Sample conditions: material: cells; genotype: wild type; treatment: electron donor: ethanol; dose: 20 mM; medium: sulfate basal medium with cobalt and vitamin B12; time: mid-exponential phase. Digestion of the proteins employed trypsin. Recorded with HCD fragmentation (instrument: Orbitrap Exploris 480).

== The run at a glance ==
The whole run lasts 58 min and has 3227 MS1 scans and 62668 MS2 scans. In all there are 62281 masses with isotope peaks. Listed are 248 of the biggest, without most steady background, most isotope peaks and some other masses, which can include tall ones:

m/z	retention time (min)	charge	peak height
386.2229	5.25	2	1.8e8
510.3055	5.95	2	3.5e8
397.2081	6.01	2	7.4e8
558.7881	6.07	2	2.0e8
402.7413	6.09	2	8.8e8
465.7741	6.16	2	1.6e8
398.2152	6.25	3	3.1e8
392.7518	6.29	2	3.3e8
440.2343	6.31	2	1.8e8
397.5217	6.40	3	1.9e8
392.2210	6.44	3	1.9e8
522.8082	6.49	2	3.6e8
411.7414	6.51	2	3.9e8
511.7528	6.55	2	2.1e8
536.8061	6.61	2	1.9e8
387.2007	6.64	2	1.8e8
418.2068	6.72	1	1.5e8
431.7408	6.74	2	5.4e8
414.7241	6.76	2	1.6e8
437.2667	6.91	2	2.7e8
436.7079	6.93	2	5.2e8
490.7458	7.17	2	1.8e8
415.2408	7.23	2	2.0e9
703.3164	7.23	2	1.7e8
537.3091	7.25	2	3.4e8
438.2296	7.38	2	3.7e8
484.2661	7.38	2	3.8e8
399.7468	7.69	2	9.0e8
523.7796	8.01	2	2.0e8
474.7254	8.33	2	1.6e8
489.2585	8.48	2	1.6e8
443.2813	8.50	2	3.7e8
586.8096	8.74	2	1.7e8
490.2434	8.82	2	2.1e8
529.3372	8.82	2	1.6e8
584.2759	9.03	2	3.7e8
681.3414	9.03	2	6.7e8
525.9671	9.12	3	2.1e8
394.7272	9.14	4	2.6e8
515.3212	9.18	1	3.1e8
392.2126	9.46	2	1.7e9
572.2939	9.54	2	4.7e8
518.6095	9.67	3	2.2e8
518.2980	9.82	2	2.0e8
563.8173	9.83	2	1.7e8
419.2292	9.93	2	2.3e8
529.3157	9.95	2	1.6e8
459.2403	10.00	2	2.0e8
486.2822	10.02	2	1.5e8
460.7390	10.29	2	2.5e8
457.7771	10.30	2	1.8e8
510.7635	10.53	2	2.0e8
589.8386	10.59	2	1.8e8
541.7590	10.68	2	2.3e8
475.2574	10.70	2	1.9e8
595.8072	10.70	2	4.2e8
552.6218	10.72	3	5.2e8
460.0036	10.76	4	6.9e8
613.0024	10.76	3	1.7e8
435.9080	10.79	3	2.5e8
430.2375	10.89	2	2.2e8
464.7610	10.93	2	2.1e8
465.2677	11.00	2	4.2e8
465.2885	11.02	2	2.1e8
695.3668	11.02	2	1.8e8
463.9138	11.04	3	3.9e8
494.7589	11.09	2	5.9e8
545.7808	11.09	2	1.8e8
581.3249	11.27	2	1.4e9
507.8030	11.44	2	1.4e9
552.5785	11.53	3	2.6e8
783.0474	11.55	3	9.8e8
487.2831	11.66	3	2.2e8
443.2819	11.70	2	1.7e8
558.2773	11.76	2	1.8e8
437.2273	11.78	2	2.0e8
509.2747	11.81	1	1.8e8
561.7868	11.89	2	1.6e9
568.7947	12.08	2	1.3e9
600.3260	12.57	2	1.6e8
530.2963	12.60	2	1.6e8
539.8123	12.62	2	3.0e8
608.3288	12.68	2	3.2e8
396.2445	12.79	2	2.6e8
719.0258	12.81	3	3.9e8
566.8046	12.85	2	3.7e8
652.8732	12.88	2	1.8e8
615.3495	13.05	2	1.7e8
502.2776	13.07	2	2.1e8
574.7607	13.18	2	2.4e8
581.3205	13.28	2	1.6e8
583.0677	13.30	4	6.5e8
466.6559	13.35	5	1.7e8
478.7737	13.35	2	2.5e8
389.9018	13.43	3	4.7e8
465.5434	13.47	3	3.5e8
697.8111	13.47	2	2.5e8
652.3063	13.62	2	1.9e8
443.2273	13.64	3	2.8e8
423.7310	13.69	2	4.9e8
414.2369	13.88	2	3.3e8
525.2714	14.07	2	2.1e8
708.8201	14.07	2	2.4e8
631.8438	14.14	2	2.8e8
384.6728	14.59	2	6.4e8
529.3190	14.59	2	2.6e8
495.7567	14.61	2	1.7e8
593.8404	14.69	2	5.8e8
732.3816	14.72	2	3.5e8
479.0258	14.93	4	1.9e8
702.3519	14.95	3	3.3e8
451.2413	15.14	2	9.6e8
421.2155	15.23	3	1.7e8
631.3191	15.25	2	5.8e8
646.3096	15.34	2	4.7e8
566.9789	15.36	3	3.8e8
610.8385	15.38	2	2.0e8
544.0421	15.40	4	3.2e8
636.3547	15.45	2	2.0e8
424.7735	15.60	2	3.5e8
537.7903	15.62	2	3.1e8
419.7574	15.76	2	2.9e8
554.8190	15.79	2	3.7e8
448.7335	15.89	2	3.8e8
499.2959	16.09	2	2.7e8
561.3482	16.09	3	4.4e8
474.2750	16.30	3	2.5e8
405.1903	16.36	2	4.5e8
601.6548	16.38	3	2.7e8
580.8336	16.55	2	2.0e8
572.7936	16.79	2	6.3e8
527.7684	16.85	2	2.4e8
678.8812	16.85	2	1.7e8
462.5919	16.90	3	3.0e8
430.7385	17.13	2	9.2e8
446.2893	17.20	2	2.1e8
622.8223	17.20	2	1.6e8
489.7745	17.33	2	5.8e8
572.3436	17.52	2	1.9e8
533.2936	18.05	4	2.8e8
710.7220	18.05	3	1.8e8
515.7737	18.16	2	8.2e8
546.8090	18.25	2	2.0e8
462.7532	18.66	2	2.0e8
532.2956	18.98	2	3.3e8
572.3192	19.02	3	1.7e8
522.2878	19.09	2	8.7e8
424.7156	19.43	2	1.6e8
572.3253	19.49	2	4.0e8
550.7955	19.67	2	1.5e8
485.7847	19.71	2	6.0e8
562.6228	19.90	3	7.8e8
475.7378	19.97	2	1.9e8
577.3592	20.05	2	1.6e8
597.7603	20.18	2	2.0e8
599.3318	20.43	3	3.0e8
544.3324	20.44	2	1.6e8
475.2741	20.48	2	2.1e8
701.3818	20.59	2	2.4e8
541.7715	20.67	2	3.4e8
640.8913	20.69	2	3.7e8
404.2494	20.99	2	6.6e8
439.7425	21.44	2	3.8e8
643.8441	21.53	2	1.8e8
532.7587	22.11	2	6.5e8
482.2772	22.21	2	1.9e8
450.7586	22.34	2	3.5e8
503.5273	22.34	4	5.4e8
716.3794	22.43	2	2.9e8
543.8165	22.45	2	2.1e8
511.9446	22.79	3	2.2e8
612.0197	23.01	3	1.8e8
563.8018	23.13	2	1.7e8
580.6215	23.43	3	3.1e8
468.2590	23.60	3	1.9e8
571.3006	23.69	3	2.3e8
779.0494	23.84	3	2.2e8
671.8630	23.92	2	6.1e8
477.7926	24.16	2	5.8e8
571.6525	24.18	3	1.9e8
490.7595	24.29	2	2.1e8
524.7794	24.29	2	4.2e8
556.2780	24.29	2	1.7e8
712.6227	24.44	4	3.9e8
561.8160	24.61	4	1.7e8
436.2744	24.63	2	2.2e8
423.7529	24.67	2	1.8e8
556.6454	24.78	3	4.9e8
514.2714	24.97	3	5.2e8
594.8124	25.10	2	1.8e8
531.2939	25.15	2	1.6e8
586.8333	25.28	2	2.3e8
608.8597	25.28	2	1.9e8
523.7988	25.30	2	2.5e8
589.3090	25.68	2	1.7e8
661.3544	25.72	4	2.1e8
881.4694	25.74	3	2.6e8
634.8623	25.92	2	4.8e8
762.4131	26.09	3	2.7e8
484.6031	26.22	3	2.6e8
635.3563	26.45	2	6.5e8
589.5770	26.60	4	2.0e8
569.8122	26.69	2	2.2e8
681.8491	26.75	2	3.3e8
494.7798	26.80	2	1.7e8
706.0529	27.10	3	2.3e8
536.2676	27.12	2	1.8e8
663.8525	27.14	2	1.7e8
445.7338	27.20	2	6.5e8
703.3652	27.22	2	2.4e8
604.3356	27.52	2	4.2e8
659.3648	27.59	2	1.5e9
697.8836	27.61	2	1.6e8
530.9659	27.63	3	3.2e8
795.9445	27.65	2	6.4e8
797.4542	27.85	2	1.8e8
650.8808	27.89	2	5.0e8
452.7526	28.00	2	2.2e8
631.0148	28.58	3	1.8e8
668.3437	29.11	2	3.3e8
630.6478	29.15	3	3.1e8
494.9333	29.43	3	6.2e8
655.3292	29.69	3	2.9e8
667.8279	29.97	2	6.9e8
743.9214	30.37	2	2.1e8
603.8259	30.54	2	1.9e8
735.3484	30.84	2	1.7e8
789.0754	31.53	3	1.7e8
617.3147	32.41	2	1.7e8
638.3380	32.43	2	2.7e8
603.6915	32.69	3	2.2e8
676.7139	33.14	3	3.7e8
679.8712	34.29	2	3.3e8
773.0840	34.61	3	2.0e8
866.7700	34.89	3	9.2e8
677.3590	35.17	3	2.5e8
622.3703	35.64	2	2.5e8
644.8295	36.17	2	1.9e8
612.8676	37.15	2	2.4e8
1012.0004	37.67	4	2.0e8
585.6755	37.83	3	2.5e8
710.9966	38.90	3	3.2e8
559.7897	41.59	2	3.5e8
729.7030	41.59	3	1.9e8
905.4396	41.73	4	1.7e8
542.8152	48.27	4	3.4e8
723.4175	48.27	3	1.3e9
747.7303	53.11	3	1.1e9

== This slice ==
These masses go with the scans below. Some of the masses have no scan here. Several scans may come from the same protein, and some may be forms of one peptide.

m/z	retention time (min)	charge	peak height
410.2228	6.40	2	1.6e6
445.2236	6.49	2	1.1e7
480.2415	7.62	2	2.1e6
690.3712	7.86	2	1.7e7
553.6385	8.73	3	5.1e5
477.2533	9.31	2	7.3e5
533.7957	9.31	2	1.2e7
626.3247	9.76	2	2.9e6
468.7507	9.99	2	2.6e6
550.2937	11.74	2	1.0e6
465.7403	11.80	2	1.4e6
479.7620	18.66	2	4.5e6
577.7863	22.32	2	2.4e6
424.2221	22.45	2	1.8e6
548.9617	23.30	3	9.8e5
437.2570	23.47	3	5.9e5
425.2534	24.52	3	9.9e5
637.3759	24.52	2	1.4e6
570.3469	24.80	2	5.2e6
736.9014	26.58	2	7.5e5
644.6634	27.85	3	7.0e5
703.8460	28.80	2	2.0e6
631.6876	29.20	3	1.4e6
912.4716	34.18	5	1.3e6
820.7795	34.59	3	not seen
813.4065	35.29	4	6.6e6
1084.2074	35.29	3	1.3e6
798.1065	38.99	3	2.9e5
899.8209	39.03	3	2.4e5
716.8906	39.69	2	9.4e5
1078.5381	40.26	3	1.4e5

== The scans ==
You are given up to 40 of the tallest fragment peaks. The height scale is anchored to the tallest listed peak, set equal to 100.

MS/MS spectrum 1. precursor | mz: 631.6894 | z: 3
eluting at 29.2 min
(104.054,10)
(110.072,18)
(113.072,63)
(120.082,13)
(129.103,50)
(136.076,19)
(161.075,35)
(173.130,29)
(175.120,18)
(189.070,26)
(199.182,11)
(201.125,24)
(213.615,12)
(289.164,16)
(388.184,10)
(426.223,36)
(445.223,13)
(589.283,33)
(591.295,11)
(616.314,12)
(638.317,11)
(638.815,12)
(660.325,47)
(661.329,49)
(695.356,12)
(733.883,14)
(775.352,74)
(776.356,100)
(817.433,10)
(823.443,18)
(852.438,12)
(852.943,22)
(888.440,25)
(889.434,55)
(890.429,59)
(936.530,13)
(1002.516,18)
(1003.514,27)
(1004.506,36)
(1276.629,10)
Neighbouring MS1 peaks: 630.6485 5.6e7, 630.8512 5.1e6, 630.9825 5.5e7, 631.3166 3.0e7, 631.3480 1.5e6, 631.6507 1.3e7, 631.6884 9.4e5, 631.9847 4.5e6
What each peak is:
175.12 y1
823.44 y7
936.53 y8
733.88 y13^2
201.13 b2
173.13 a2
110.07 immonium H
First choice: SIILSENSLITEHALPR (0.90)
Looks chimeric with: GMADKLSGELLDAYHNR (3+), giving b2 189.07, y2 289.16, y3 426.22, y4 589.28, b6 616.31, y5 660.33, y6 775.35, y7 888.44

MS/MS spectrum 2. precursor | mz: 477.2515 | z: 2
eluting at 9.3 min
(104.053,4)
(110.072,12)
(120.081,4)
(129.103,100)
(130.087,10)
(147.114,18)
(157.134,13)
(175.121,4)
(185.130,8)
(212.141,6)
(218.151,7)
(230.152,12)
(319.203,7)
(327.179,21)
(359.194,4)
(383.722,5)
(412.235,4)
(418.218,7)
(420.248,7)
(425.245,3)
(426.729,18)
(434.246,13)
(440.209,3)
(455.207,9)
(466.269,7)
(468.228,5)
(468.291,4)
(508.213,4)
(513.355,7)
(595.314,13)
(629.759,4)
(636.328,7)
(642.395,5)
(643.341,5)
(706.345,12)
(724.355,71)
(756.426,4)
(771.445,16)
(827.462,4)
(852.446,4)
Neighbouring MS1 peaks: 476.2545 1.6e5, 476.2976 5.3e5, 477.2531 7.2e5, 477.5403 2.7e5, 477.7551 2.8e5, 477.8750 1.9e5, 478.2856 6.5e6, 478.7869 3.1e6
What each peak is:
147.11 y1
218.15 y2
319.20 y3
466.27 y4
595.31 y5
724.36 y6
852.45 y7
426.73 y7^2
230.15 b2
359.19 b3
129.10 y1-H2O
130.09 y1-NH3
706.35 y6-H2O
418.22 y7-NH3^2
212.14 b2-H2O
120.08 immonium F
First choice: TKEEFTAK (0.99)

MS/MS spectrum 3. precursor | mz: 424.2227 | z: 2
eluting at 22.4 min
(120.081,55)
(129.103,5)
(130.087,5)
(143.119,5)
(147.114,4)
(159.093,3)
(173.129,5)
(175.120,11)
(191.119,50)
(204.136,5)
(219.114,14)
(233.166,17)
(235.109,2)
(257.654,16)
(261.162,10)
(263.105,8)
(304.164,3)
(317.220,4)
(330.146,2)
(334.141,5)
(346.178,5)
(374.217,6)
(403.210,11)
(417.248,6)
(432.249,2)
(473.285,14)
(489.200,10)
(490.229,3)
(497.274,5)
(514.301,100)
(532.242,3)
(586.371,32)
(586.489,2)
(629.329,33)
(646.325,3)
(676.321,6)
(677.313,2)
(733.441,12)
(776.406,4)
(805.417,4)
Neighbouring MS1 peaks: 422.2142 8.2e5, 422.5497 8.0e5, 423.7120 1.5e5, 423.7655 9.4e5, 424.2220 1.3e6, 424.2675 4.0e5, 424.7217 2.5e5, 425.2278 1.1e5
What each peak is:
175.12 y1
304.16 y2
417.25 y3
514.30 y4
257.65 y4^2
629.33 y5
776.41 y6
219.11 b2
334.14 b3
497.27 y4-NH3
191.12 a2
235.11 int. FD-CO
263.11 int. FD
120.08 immonium F
First choice: AFDPLER (0.99)
Looks chimeric with: IFLVAQR (2+), giving b2 261.16, y3 374.22, y4 473.29, y5 586.37, y6 733.44

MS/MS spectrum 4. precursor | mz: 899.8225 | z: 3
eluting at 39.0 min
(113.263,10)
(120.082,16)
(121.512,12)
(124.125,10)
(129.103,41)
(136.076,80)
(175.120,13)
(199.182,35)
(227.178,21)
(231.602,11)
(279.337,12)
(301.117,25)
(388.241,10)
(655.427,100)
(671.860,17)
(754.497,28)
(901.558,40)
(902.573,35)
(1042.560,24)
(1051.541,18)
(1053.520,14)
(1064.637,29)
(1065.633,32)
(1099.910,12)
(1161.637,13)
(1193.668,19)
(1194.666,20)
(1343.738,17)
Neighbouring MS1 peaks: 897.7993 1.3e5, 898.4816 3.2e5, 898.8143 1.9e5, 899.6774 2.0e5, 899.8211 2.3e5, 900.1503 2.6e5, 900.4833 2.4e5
What each peak is:
175.12 y1
655.43 y6
754.50 y7
901.56 y8
1064.64 y9
1193.67 y10
227.18 b2
1042.56 b10
199.18 a2
120.08 immonium F
136.08 immonium Y
1065.63 y9 iso1
1194.67 y10 iso1
First choice: LIADFKPDAAIADYEYFVPIAAKR (0.90)

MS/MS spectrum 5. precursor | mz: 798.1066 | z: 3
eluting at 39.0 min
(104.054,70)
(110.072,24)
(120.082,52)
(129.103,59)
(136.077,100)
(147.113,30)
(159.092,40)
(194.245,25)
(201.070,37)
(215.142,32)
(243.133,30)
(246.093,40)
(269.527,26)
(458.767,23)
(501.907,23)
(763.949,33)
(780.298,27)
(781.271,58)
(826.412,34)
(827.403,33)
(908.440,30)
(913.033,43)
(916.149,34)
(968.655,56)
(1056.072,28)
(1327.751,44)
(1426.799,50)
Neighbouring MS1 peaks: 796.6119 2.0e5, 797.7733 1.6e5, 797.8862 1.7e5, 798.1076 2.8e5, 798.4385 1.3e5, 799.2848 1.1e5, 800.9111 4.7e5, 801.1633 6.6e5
What each peak is:
147.11 y1
968.66 y9
1327.75 y12
1426.80 y13
913.03 y17^2
246.09 b2
129.10 y1-H2O
104.05 immonium M
136.08 immonium Y
First choice: MNSAYSVLVVDDEPSIGKLLLK picked at isotope +1 (0.90)

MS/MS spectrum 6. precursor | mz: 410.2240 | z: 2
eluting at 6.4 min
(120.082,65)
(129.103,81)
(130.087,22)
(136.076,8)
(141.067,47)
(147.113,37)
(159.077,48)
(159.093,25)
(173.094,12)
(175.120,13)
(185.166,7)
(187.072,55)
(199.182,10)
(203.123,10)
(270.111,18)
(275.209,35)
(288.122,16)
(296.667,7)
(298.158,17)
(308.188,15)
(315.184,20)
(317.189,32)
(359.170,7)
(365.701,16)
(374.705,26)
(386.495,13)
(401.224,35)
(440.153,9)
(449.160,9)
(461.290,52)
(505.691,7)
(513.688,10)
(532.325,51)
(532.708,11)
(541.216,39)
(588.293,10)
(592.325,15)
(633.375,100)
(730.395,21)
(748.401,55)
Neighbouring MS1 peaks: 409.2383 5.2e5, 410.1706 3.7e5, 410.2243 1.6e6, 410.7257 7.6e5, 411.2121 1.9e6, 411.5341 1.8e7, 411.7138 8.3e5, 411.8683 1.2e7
What each peak is:
147.11 y1
275.21 y2
461.29 y3
532.33 y4
633.38 y5
317.19 y5^2
748.40 y6
374.71 y6^2
187.07 b2
288.12 b3
129.10 y1-H2O
130.09 y1-NH3
308.19 y5-H2O^2
730.40 y6-H2O
365.70 y6-H2O^2
270.11 b3-H2O
159.08 a2
173.09 int. TA
315.18 int. WK
159.09 immonium W
First choice: ADTAWKK (0.99)

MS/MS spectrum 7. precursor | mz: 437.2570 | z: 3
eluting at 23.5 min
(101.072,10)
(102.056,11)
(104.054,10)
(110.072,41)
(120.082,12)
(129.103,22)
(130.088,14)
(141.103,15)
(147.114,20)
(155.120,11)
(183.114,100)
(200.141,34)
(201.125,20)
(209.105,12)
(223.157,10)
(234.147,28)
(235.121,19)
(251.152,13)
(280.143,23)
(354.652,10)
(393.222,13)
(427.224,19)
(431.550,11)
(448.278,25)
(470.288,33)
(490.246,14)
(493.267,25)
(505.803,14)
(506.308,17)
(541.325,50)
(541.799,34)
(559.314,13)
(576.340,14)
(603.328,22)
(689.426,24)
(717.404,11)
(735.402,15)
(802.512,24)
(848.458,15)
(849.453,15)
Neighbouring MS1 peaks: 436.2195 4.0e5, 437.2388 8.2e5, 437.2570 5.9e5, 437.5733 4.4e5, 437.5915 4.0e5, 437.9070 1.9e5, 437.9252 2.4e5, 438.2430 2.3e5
What each peak is:
147.11 y1
234.15 y2
448.28 y4
576.34 y5
689.43 y6
802.51 y7
470.29 y8^2
505.80 y9^2
541.33 y10^2
129.10 y1-H2O
130.09 y1-NH3
559.31 y5-NH3
490.25 b5-H2O
603.33 b6-H2O
102.06 a1
201.13 a2
209.11 int. AH
223.16 int. HL-CO
251.15 int. HL
280.14 int. AAH
101.07 immonium Q
110.07 immonium H
506.31 y9^2 iso1
First choice: EVAAHLIQTLSK (0.99)

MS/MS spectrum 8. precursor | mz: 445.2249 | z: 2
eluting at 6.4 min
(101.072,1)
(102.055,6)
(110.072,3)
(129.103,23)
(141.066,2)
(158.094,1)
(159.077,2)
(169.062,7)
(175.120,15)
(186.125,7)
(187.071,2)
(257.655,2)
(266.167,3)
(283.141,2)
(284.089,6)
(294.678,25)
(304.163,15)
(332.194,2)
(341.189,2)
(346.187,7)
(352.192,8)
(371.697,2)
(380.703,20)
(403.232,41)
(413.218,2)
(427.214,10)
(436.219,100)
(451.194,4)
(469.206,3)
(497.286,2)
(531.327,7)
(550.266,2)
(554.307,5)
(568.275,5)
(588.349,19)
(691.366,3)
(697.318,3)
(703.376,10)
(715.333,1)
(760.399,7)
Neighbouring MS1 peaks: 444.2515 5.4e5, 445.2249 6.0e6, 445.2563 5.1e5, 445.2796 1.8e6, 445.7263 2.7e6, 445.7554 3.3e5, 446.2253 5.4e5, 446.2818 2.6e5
What each peak is:
175.12 y1
304.16 y2
703.38 y6
352.19 y6^2
187.07 b2
715.33 b7
158.09 y1-NH3
169.06 b2-H2O
568.28 b6-H2O
697.32 b7-H2O
159.08 a2
436.22 prec-H2O^2
102.06 immonium E
First choice: DAKAAEER (0.85)

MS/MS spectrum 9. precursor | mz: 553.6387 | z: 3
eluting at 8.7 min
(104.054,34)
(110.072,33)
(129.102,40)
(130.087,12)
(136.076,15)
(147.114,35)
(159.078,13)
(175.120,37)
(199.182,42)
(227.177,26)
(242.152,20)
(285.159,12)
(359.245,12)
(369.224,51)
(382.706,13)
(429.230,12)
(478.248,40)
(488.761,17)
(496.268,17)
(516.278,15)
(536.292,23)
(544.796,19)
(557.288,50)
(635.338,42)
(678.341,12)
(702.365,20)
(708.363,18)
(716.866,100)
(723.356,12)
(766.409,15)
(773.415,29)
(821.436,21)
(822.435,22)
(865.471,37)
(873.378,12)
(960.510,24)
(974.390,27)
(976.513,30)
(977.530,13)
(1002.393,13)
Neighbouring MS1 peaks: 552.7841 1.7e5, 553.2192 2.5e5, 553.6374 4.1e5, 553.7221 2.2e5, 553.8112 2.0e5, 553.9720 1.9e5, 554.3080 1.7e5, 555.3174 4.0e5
What each peak is:
175.12 y1
359.25 y3
976.51 y9
488.76 y9^2
557.29 y10^2
635.34 y12^2
716.87 y13^2
478.25 y13^3
773.42 y14^2
227.18 b2
536.29 y5-NH3
708.36 y13-NH3^2
544.80 b10-H2O^2
199.18 a2
159.08 int. GT
110.07 immonium H
136.08 immonium Y
First choice: ILYGVHGTQHGHAIR (0.98)

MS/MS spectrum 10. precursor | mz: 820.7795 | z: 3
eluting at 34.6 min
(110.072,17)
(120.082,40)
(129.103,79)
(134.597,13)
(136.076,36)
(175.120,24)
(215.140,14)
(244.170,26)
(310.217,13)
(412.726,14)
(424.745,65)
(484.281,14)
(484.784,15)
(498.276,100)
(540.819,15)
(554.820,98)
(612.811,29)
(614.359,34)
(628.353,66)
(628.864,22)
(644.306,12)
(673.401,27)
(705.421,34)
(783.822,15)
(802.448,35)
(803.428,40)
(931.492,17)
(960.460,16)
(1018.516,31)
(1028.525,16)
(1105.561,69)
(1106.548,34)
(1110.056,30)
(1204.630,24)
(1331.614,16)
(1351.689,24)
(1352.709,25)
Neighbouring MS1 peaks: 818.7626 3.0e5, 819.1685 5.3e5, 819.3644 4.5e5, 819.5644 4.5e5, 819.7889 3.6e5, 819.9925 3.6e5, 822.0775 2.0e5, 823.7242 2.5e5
What each peak is:
175.12 y1
673.40 y7
802.45 y8
931.49 y9
1018.52 y10
1105.56 y11
1204.63 y12
1351.69 y13
424.75 b8^2
498.28 b9^2
554.82 b10^2
628.35 b11^2
110.07 immonium H
120.08 immonium F
First choice: RLAALGHEFLFVSSEEGAGLLSR picked at isotope +1 (0.90)

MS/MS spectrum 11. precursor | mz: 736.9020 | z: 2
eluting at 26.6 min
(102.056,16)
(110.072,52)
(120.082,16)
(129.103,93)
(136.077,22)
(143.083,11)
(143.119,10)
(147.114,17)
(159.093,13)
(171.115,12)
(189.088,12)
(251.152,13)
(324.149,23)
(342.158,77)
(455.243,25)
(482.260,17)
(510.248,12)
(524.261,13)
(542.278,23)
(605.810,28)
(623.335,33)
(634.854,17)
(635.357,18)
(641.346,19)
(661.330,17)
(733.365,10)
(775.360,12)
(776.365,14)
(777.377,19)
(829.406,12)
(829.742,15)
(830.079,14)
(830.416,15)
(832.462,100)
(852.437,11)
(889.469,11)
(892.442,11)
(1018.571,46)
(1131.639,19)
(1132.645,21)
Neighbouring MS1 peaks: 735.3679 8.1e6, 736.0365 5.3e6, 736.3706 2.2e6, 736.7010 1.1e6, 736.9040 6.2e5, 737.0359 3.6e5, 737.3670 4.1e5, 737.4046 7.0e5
What each peak is:
147.11 y1
482.26 y4
832.46 y8
1018.57 y10
1131.64 y11
634.85 y12^2
342.16 b3
455.24 b4
542.28 b5
641.35 b6
129.10 y1-H2O
324.15 b3-H2O
524.26 b5-H2O
623.34 b6-H2O
251.15 int. HL
110.07 immonium H
120.08 immonium F
136.08 immonium Y
635.36 y12^2 iso1
1132.65 y11 iso1
First choice: GFHLSVPGPVTYAK (0.99)

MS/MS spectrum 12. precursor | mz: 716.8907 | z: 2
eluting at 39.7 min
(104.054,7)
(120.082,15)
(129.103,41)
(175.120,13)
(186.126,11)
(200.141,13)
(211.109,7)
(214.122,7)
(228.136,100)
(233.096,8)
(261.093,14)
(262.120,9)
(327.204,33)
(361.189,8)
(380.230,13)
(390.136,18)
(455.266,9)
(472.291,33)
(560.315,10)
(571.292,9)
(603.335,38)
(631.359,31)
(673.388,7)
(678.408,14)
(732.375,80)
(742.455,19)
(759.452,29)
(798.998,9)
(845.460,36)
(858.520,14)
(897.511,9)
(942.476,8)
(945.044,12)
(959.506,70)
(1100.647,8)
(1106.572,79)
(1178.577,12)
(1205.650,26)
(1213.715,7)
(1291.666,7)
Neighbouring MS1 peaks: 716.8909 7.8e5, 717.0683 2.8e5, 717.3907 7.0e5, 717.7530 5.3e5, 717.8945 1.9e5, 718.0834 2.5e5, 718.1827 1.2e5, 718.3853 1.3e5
What each peak is:
175.12 y1
472.29 y4
603.34 y5
732.38 y6
845.46 y7
959.51 y8
1106.57 y9
1205.65 y10
228.14 b2
327.20 b3
455.27 y4-NH3
942.48 y8-NH3
211.11 b2-NH3
571.29 b5-NH3
200.14 a2
262.12 int. FN
361.19 int. NVF
104.05 immonium M
120.08 immonium F
First choice: INVFNIEMPSLR (0.99)
Looks chimeric with: MEEYLKAALEIVKAQASVR (3+), giving b2 261.09, b3 390.14, y5 560.32, y6 631.36, y7 759.45, y8 858.52, y10 1100.65, b10 1178.58, b11 1291.67

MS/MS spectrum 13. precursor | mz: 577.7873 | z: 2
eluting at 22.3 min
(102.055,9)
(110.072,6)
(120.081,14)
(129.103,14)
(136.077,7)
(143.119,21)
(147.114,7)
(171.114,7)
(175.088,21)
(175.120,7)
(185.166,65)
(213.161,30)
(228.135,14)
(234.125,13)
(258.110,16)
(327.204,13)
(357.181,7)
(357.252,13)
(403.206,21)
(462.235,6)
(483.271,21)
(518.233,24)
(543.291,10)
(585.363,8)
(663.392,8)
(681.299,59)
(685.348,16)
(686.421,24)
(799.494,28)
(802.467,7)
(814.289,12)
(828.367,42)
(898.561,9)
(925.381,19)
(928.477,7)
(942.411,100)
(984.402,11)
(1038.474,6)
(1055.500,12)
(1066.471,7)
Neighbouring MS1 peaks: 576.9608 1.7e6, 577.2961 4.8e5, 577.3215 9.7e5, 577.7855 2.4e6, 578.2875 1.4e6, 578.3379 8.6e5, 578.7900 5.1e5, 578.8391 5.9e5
What each peak is:
175.12 y1
403.21 y3
518.23 y4
681.30 y5
828.37 y6
942.41 y7
1055.50 y8
213.16 b2
327.20 b3
925.38 y7-NH3
1038.47 y8-NH3
185.17 a2
228.14 int. LN
120.08 immonium F
136.08 immonium Y
First choice: VLNFYDNNR (0.99)
Looks chimeric with: AGEVITVEPIK (2+), giving y1 147.11, b3 258.11, b4 357.18, y3 357.25, y5 585.36, y7 799.49, y8 898.56

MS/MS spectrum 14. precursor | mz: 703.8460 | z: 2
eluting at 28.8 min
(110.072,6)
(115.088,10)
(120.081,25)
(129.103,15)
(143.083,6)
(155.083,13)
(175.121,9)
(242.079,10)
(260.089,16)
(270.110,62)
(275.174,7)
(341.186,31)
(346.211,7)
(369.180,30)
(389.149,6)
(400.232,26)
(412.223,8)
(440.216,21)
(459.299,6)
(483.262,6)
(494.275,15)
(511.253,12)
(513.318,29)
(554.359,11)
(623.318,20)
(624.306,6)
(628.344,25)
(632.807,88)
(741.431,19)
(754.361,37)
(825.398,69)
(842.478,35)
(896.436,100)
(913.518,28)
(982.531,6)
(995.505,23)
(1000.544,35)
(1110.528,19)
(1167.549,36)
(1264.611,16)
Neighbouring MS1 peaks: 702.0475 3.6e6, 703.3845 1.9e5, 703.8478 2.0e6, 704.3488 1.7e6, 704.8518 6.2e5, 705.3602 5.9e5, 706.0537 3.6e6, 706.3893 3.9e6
What each peak is:
175.12 y1
494.28 y4
623.32 y5
754.36 y6
825.40 y7
896.44 y8
995.51 y9
1110.53 y10
1167.55 y11
1264.61 y12
632.81 y12^2
143.08 b2
511.25 b6
115.09 a2
483.26 a6
155.08 int. PG
270.11 int. PGD
369.18 int. PGDV
440.22 int. PGDVA
120.08 immonium F
First choice: AAPGDVAAMETAFR (0.99)
Looks chimeric with: DGSFSATLDLPAGR (2+), giving b3 260.09, y4 400.23, y5 513.32, y6 628.34, y7 741.43, y8 842.48, y9 913.52, y10 1000.54

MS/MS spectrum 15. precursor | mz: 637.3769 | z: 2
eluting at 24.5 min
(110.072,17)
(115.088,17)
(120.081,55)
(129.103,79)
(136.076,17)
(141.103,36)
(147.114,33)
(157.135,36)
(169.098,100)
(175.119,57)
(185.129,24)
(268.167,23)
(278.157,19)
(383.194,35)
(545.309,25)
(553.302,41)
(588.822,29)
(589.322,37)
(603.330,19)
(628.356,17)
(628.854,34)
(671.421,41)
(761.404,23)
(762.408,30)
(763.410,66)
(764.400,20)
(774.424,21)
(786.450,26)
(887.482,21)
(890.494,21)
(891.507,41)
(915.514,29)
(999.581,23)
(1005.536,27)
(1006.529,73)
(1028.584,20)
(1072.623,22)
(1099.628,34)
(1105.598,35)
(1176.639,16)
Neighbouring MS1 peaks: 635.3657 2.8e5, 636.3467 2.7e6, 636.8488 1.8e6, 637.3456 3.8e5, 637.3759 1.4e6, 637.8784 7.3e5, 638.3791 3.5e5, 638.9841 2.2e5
What each peak is:
175.12 y1
671.42 y6
786.45 y7
545.31 y9^2
185.13 b2
603.33 b5
915.51 b8
1028.58 b9
1099.63 b10
157.14 a2
628.85 prec-NH3^2
120.08 immonium F
First choice: ALFRDQLALAR (0.99)

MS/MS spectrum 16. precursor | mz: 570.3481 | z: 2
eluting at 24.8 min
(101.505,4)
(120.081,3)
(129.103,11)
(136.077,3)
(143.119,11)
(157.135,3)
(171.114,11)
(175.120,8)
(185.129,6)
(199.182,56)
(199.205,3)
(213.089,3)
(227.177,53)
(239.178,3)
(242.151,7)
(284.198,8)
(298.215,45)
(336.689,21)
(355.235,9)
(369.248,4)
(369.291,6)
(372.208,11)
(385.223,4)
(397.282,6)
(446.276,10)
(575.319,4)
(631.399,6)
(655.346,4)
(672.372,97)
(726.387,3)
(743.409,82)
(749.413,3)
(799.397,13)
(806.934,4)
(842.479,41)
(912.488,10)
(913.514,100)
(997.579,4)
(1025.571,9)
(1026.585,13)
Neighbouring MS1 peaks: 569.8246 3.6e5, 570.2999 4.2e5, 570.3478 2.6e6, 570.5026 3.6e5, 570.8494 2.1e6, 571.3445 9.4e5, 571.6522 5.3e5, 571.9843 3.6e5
What each peak is:
175.12 y1
446.28 y4
575.32 y5
672.37 y6
336.69 y6^2
743.41 y7
372.21 y7^2
842.48 y8
913.51 y9
227.18 b2
298.22 b3
397.28 b4
655.35 y6-NH3
726.39 y7-NH3
199.18 a2
369.29 a4
143.12 int. AV-CO
157.14 int. LA-CO
171.11 int. AV
185.13 int. LA
242.15 int. AVA
284.20 int. LAV
355.24 int. LAVA
First choice: LLAVAPEGLTR (0.99)

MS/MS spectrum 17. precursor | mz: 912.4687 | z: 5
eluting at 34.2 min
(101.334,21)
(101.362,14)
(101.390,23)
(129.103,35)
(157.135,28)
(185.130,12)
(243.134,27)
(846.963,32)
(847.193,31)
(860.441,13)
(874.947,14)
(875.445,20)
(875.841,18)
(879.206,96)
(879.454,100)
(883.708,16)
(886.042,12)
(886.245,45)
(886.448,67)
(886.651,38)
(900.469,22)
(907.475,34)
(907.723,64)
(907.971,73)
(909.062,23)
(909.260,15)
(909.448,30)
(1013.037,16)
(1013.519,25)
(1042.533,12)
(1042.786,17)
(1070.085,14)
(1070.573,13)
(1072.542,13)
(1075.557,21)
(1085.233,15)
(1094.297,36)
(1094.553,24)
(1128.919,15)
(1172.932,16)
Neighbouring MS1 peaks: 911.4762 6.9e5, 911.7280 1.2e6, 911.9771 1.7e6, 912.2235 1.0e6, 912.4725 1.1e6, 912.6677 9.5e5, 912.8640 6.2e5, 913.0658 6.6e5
What each peak is: none
First choice: not identified

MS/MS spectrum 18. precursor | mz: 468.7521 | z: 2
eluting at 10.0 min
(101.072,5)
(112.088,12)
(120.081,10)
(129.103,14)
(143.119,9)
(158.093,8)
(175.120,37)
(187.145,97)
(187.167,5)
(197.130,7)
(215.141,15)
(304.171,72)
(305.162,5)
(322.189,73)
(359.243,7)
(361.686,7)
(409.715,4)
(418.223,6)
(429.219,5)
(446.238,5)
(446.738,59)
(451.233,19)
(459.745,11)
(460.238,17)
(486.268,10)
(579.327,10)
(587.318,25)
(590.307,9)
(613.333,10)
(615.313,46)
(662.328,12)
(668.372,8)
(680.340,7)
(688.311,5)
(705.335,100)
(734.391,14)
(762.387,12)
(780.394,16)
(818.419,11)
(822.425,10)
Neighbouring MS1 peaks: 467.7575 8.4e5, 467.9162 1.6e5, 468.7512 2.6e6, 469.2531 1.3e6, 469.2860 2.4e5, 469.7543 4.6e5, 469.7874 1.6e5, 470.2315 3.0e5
What each peak is:
175.12 y1
322.19 y2
451.23 y3
304.17 y4^2
361.69 y5^2
418.22 y6^2
215.14 b2
486.27 b4
615.31 b5
762.39 b6
158.09 y1-NH3
305.16 y2-NH3
590.31 y4-NH3
705.34 y5-NH3
818.42 y6-NH3
409.72 y6-NH3^2
197.13 b2-H2O
187.15 a2
587.32 a5
734.39 a6
459.75 prec-H2O^2
460.24 prec-NH3^2
112.09 immonium R-NH3
120.08 immonium F
First choice: TIDREFR (0.99)

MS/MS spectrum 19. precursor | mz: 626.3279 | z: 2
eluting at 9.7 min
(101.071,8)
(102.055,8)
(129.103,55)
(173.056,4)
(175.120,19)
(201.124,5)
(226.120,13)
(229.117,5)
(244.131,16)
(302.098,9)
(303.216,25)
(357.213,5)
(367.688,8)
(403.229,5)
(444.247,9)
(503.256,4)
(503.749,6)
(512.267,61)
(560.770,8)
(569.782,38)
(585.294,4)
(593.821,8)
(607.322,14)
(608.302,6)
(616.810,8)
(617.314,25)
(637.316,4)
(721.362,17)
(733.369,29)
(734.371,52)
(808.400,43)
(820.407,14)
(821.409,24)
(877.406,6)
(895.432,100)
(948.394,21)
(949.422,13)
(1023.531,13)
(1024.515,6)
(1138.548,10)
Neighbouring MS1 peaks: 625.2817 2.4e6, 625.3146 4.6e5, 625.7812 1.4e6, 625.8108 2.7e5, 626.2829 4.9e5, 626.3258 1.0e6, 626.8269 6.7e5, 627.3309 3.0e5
What each peak is:
175.12 y1
403.23 y3
607.32 y5
721.36 y6
808.40 y7
895.43 y8
1023.53 y9
512.27 y9^2
1138.55 y10
569.78 y10^2
229.12 b2
357.21 b3
444.25 b4
877.41 y8-H2O
503.26 y9-H2O^2
503.75 y9-NH3^2
560.77 y10-H2O^2
201.12 a2
617.31 prec-H2O^2
244.13 int. DK
102.06 immonium E
First choice: IDKSSNGFVER (0.90)

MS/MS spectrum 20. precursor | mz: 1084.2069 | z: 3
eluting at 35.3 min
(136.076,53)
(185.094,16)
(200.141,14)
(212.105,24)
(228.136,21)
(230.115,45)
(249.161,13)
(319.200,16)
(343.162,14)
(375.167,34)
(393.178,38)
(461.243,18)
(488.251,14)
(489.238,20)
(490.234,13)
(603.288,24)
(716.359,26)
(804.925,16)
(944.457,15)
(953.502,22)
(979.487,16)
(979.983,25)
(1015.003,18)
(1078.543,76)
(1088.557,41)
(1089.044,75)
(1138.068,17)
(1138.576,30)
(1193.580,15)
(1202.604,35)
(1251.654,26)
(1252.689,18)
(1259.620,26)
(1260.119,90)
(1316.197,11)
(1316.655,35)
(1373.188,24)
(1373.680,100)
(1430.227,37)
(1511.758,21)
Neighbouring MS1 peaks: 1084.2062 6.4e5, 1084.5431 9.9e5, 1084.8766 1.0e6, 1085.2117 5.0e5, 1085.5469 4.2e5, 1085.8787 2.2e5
What each peak is:
319.20 y3
953.50 y8
804.93 y15^2
979.49 y18^2
1015.00 y19^2
1088.56 y20^2
1138.07 y21^2
1259.62 y23^2
1373.19 y25^2
230.12 b2
393.18 b3
200.14 y2-H2O
1193.58 y22-NH3^2
212.11 b2-H2O
375.17 b3-H2O
488.25 b4-H2O
489.24 b4-NH3
603.29 b5-NH3
716.36 b6-NH3
1078.54 prec-NH3^3
228.14 int. IN
343.16 int. NID
490.23 int. DQVF
136.08 immonium Y
979.98 y18^2 iso1
1138.58 y21^2 iso1
First choice: QTYINIDQVFAAYDANGDGKITKEEFTAK (0.90)

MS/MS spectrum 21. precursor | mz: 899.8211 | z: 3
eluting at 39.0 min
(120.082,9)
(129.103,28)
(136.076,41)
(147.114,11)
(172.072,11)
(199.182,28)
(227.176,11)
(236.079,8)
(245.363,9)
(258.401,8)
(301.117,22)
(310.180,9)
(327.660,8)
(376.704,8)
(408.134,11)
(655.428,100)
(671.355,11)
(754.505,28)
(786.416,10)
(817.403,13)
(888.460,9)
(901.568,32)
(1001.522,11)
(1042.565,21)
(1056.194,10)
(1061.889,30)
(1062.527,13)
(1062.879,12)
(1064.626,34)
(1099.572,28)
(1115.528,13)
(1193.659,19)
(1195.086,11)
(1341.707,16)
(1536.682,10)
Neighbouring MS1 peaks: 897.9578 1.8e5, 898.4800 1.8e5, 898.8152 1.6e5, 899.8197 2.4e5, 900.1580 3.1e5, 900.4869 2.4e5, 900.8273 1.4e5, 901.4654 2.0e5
Same precursor as scan 4 and at about the same time. Shared peaks include that scan's b2, b10, y6, y7, y8, y9 and y10.
What each peak is:
655.43 y6
754.51 y7
901.57 y8
1064.63 y9
1193.66 y10
227.18 b2
1042.57 b10
1341.71 b13
671.36 b13^2
817.40 b15^2
199.18 a2
120.08 immonium F
136.08 immonium Y
First choice: LIADFKPDAAIADYEYFVPIAAKR (0.90)

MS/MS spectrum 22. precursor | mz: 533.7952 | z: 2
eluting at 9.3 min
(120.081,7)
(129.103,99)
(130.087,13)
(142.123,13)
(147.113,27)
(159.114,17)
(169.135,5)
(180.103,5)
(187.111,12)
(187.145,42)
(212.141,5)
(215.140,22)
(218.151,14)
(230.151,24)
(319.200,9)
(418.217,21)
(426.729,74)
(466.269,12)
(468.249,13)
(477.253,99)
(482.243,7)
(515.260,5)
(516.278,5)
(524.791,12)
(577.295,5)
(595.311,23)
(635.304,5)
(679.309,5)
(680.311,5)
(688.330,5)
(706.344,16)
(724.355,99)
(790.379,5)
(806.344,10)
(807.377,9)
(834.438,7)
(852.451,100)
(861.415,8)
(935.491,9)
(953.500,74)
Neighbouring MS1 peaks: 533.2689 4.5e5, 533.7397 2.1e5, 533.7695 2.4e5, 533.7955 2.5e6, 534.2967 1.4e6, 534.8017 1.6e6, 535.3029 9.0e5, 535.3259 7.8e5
Against scan 2, the neutral mass is about 113.09 Da heavier. The two peak together, so the shorter may have broken off the longer in the ion source. Shared peaks include scan 2's y1, y2, y3, y4, y5, y6, y7 and y7^2.
What each peak is:
147.11 y1
218.15 y2
319.20 y3
466.27 y4
595.31 y5
724.36 y6
852.45 y7
426.73 y7^2
953.50 y8
477.25 y8^2
215.14 b2
129.10 y1-H2O
130.09 y1-NH3
706.34 y6-H2O
834.44 y7-H2O
418.22 y7-NH3^2
935.49 y8-H2O
468.25 y8-H2O^2
187.15 a2
524.79 prec-H2O^2
212.14 int. TK-H2O
230.15 int. TK
120.08 immonium F
First choice: ITKEEFTAK (0.99)

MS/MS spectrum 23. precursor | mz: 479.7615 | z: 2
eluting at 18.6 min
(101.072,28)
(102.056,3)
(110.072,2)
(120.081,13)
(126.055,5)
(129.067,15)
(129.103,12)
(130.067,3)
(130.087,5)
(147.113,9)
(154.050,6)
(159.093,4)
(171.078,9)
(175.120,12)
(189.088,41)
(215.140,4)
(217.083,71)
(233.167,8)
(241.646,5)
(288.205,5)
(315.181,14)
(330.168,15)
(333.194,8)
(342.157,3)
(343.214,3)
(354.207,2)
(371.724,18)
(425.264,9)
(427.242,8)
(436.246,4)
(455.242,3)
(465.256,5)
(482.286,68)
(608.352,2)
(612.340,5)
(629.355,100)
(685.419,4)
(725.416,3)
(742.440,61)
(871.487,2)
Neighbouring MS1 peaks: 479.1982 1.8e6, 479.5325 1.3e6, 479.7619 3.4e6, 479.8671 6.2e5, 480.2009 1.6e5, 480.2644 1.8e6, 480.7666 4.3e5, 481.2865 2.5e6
What each peak is:
175.12 y1
288.21 y2
425.26 y3
482.29 y4
241.65 y4^2
629.36 y5
315.18 y5^2
742.44 y6
371.72 y6^2
871.49 y7
436.25 y7^2
217.08 b2
330.17 b3
465.26 y4-NH3
725.42 y6-NH3
427.24 y7-H2O^2
189.09 a2
342.16 int. FGH
455.24 int. LFGH
102.06 immonium E
110.07 immonium H
120.08 immonium F
First choice: SELFGHLR (0.99)

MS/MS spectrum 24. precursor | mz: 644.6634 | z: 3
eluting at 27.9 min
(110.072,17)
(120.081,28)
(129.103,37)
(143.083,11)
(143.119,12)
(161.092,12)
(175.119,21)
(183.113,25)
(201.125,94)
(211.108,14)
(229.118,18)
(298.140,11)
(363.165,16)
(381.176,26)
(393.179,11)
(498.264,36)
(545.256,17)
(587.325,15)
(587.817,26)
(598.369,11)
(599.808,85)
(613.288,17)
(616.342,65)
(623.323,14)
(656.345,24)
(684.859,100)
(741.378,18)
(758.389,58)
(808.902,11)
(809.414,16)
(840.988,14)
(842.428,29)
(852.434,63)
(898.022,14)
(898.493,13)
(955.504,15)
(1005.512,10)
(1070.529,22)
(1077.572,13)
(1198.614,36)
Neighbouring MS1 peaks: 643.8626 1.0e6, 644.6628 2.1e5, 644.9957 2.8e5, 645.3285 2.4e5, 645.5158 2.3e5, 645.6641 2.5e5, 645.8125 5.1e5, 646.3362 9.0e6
What each peak is:
175.12 y1
498.26 y3
613.29 y4
741.38 y5
842.43 y6
955.50 y7
1070.53 y8
1198.61 y10
599.81 y10^2
656.35 y11^2
684.86 y12^2
758.39 y13^2
808.90 y14^2
852.43 y15^2
229.12 b2
211.11 b2-H2O
298.14 b3-H2O
201.13 a2
393.18 int. STFG
110.07 immonium H
120.08 immonium F
First choice: EVSTFGIGADLTKDHWR (0.99)

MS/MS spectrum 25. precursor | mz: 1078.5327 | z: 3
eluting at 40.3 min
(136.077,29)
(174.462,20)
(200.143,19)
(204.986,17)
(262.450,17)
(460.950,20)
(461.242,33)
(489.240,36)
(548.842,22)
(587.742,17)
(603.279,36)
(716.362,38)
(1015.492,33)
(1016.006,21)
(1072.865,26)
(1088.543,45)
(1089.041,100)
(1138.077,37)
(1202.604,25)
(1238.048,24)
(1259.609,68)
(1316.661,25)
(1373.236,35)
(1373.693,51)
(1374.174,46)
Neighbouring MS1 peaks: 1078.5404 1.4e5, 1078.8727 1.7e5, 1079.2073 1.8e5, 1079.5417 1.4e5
Against scan 20, the neutral mass is about 17.02 Da lighter. The peaks in common include scan 20's y20^2, y21^2 and y23^2.
What each peak is:
1088.54 y20^2
1138.08 y21^2
1259.61 y23^2
489.24 b4
603.28 b5
716.36 b6
200.14 y2-H2O
461.24 a4
1072.87 prec-NH3^3
136.08 immonium Y
1089.04 y20^2 iso1
First choice: (-17.03)-QTYINIDQVFAAYDANGDGKITKEEFTAK (0.60)

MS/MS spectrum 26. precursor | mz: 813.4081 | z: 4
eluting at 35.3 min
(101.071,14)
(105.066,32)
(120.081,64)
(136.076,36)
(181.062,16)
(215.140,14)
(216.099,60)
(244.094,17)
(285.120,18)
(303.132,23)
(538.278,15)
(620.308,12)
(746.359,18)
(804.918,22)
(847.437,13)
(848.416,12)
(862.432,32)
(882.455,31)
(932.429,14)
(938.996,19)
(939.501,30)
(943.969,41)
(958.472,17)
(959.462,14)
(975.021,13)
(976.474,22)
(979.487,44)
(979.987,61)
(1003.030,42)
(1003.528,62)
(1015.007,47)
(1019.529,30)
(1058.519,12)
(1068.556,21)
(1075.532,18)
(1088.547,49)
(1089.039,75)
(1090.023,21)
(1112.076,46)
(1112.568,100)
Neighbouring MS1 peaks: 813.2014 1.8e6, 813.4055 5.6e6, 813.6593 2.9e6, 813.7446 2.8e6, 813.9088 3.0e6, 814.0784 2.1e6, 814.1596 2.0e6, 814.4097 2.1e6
The same neutral mass as scan 20, in a different charge state and at about the same time. Shared peaks include scan 20's y15^2, y18^2, y19^2 and y20^2.
What each peak is:
804.92 y15^2
862.43 y16^2
943.97 y17^2
979.49 y18^2
1015.01 y19^2
1088.55 y20^2
620.31 b5
848.42 b7
976.47 b8
1075.53 b9
958.47 b8-H2O
959.46 b8-NH3
1058.52 b9-NH3
101.07 a1
120.08 immonium F
136.08 immonium Y
979.99 y18^2 iso1
First choice: QTYINIDQVFAAYDANGDGKITKEEFTAK (0.90)

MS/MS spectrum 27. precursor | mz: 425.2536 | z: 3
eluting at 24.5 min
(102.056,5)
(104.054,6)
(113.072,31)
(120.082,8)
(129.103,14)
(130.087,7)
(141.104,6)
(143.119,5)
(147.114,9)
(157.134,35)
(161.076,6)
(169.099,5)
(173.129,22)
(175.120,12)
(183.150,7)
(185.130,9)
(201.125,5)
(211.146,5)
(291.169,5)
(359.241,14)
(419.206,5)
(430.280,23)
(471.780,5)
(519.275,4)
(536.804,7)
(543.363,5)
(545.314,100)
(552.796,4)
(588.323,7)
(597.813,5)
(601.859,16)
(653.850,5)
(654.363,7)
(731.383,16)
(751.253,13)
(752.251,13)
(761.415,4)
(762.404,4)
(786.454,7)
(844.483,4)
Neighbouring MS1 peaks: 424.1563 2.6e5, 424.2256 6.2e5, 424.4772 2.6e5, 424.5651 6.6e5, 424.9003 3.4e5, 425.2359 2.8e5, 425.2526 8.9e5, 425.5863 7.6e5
Same neutral mass as scan 15, at another charge and at about the same time. The peaks in common include that scan's b2, y1, y7 and y9^2.
What each peak is:
175.12 y1
359.24 y3
430.28 y4
543.36 y5
786.45 y7
471.78 y8^2
545.31 y9^2
601.86 y10^2
185.13 b2
731.38 b6
844.48 b7
536.80 y9-NH3^2
157.13 a2
419.21 int. FRD
120.08 immonium F
First choice: ALFRDQLALAR (0.99)

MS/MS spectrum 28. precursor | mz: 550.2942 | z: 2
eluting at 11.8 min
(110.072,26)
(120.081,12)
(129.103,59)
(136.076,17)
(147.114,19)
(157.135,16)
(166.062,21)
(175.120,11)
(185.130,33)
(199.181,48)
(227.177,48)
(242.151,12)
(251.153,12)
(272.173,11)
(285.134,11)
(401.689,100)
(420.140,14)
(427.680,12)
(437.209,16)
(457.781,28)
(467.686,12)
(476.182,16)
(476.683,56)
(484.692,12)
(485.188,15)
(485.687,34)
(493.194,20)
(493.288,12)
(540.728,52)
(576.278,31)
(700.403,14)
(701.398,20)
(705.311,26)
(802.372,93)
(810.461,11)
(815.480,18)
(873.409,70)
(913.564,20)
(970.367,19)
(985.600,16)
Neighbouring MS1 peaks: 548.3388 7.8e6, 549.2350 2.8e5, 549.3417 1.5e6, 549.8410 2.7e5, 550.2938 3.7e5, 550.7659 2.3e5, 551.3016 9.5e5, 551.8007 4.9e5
What each peak is:
175.12 y1
576.28 y6
802.37 y8
401.69 y8^2
873.41 y9
437.21 y9^2
227.18 b2
199.18 a2
157.14 int. IA-CO
185.13 int. IA
First choice: LIAPEGGEGTR (0.99)

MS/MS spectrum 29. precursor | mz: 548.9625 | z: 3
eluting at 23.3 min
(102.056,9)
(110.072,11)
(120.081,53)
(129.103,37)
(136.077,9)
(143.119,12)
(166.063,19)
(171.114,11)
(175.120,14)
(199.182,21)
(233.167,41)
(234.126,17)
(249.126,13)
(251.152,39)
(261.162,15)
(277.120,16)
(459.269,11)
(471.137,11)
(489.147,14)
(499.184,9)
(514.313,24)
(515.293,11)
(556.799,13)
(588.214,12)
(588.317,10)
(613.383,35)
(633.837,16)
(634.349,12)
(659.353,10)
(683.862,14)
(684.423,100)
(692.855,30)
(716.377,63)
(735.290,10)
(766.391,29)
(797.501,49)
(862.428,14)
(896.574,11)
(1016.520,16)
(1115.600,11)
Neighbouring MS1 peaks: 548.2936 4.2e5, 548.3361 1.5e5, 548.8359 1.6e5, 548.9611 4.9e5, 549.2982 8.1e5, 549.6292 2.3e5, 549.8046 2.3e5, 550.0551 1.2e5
What each peak is:
514.31 y4
613.38 y5
684.42 y6
797.50 y7
896.57 y8
692.86 y12^2
766.39 y13^2
261.16 b2
129.10 y1-H2O
683.86 y12-H2O^2
233.17 a2
143.12 int. AV-CO
171.11 int. AV
249.13 int. FE-CO
277.12 int. FE
489.15 int. EEDD
102.06 immonium E
120.08 immonium F
First choice: IFEEDDVIAVNRPK (0.99)

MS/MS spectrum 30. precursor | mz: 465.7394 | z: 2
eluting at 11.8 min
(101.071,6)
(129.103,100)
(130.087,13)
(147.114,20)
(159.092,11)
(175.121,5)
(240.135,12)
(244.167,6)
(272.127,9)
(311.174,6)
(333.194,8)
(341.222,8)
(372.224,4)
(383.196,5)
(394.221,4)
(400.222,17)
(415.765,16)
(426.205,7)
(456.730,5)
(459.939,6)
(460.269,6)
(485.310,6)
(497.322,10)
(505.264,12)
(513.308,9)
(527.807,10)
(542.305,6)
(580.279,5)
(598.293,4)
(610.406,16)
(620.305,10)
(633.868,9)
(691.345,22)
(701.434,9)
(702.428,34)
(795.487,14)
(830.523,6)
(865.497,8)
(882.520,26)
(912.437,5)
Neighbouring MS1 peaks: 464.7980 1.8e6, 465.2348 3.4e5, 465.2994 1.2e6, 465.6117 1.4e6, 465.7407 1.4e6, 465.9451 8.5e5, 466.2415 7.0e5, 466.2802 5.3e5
What each peak is:
147.11 y1
333.19 y2
620.31 y5
691.35 y6
240.14 b2
311.17 b3
426.21 b4
598.29 b6
129.10 y1-H2O
130.09 y1-NH3
580.28 b6-H2O
456.73 prec-H2O^2
101.07 immonium Q
159.09 immonium W
First choice: (-17.03)-QKADTAWK (0.99)
Looks chimeric with: KGDVISGQIRPPK (3+), giving y2 244.17, y3 341.22, b4 400.22, y4 497.32, b5 513.31, y5 610.41, y7 795.49, y8 882.52

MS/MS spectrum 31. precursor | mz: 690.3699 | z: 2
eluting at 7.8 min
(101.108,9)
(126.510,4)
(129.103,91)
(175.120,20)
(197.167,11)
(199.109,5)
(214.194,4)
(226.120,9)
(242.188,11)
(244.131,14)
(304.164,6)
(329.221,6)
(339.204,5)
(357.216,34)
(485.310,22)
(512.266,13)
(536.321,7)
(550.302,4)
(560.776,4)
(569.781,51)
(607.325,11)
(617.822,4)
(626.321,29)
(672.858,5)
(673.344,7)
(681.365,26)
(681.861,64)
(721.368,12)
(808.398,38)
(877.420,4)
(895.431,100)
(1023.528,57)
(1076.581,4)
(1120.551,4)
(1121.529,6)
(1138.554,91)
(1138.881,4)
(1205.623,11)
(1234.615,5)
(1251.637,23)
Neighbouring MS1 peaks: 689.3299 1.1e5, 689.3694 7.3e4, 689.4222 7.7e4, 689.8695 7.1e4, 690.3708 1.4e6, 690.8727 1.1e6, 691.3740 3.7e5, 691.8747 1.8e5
Compared with scan 19, this peptide measures about 128.08 Da heavier. Recurring here: scan 19's y5, y6, y7, y8, y9, y9^2, y10 and y10^2.
What each peak is:
175.12 y1
304.16 y2
550.30 y4
607.33 y5
721.37 y6
808.40 y7
895.43 y8
1023.53 y9
512.27 y9^2
1138.55 y10
569.78 y10^2
1251.64 y11
626.32 y11^2
242.19 b2
357.22 b3
485.31 b4
1076.58 b10
1205.62 b11
877.42 y8-H2O
1120.55 y10-H2O
1121.53 y10-NH3
560.78 y10-H2O^2
1234.62 y11-NH3
339.20 b3-H2O
101.11 a1
214.19 a2
329.22 a3
681.37 prec-H2O^2
681.86 prec-NH3^2
244.13 int. DK
First choice: KIDKSSNGFVER (0.99)

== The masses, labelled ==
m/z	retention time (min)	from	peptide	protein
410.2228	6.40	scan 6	ADTAWKK	Calcium-binding protein (A0A4P6HQY9)
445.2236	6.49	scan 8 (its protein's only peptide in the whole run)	DAKAAEER	DUF499 domain-containing protein (A0A6N7ISI3) (rests on one peptide)
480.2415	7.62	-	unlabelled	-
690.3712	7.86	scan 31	KIDKSSNGFVER	Calcium-binding protein (A0A4P6HQY9)
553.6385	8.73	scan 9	ILYGVHGTQHGHAIR	Teichoic acid biosynthesis protein (A0A4P6HQU4)
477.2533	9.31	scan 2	TKEEFTAK	Calcium-binding protein (A0A4P6HQY9)
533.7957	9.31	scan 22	ITKEEFTAK	Calcium-binding protein (A0A4P6HQY9)
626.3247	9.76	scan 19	IDKSSNGFVER	Calcium-binding protein (A0A4P6HQY9)
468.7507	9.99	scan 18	TIDREFR	Teichoic acid biosynthesis protein (A0A4P6HQU4)
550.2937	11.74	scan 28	LIAPEGGEGTR	recQ
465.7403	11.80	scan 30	(-17.03)-QKADTAWK	Calcium-binding protein (A0A4P6HQY9)
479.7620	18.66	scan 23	SELFGHLR	Sigma-54-dependent Fis family transcriptional regulator (A0A4P6HFU7)
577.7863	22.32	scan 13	VLNFYDNNR	Sigma-54-dependent Fis family transcriptional regulator (A0A4P6HFU7)
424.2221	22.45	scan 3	AFDPLER	bioA
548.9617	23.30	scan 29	IFEEDDVIAVNRPK	bioA
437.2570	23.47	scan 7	EVAAHLIQTLSK	Sigma-54-dependent Fis family transcriptional regulator (A0A4P6HFU7)
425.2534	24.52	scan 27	ALFRDQLALAR	TatD family deoxyribonuclease (A0A4P6HHD0)
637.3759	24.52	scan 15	ALFRDQLALAR	TatD family deoxyribonuclease (A0A4P6HHD0)
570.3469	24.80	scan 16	LLAVAPEGLTR	bioA
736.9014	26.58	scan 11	GFHLSVPGPVTYAK	TatD family deoxyribonuclease (A0A4P6HHD0)
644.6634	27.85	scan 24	EVSTFGIGADLTKDHWR	recQ
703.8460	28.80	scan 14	AAPGDVAAMETAFR	TatD family deoxyribonuclease (A0A4P6HHD0)
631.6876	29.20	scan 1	SIILSENSLITEHALPR	Sigma-54-dependent Fis family transcriptional regulator (A0A4P6HFU7)
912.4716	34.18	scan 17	unlabelled	-
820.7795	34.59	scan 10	RLAALGHEFLFVSSEEGAGLLSR picked at isotope +1	Teichoic acid biosynthesis protein (A0A4P6HQU4)
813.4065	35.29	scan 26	QTYINIDQVFAAYDANGDGKITKEEFTAK	Calcium-binding protein (A0A4P6HQY9)
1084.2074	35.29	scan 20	QTYINIDQVFAAYDANGDGKITKEEFTAK	Calcium-binding protein (A0A4P6HQY9)
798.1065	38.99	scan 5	MNSAYSVLVVDDEPSIGKLLLK picked at isotope +1	Sigma-54-dependent Fis family transcriptional regulator (A0A4P6HFU7)
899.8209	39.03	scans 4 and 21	LIADFKPDAAIADYEYFVPIAAKR	Teichoic acid biosynthesis protein (A0A4P6HQU4)
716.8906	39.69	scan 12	INVFNIEMPSLR	Sigma-54-dependent Fis family transcriptional regulator (A0A4P6HFU7)
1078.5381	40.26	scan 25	(-17.03)-QTYINIDQVFAAYDANGDGKITKEEFTAK (uncertain)	Calcium-binding protein (A0A4P6HQY9), if the peptide is right

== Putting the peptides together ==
- Scans 1, 5, 7, 12, 13 and 23: 6 peptides of Sigma-54-dependent Fis family transcriptional regulator (C3Y92_00605, A0A4P6HFU7, Solidesulfovibrio carbinolicus). These scans cover residues 1-22, 179-190, 211-218, 305-316, 369-385 and 411-419 of its 443 residues.
- Scans 2, 6, 19, 20, 22, 26, 30 and 31: 7 peptides of Calcium-binding protein (C3Y92_19120, A0A4P6HQY9, Solidesulfovibrio carbinolicus). These scans cover residues 31-59 and 64-83 of its 104 residues. Scan 25 may belong here too.
- Scans 3, 16 and 29: 3 peptides of Adenosylmethionine-8-amino-7-oxononanoate aminotransferase (bioA, A0A4P6I5U0, Solidesulfovibrio carbinolicus). These scans cover residues 87-97, 326-339 and 380-386 of its 438 residues.
- Scans 4, 9, 10, 18 and 21: 4 peptides of Teichoic acid biosynthesis protein (C3Y92_18810, A0A4P6HQU4, Solidesulfovibrio carbinolicus). These scans cover residues 4-18, 25-47, 92-115 and 217-223 of its 354 residues.
- Scans 11, 14, 15 and 27: 3 peptides of TatD family deoxyribonuclease (C3Y92_04390, A0A4P6HHD0, Solidesulfovibrio carbinolicus). These scans cover residues 94-107, 134-144 and 194-207 of its 279 residues.
- Scans 24 and 28: 2 peptides of DNA helicase RecQ (recQ, A0A4P6I067, Solidesulfovibrio carbinolicus). These scans cover residues 343-353 and 447-463 of its 743 residues.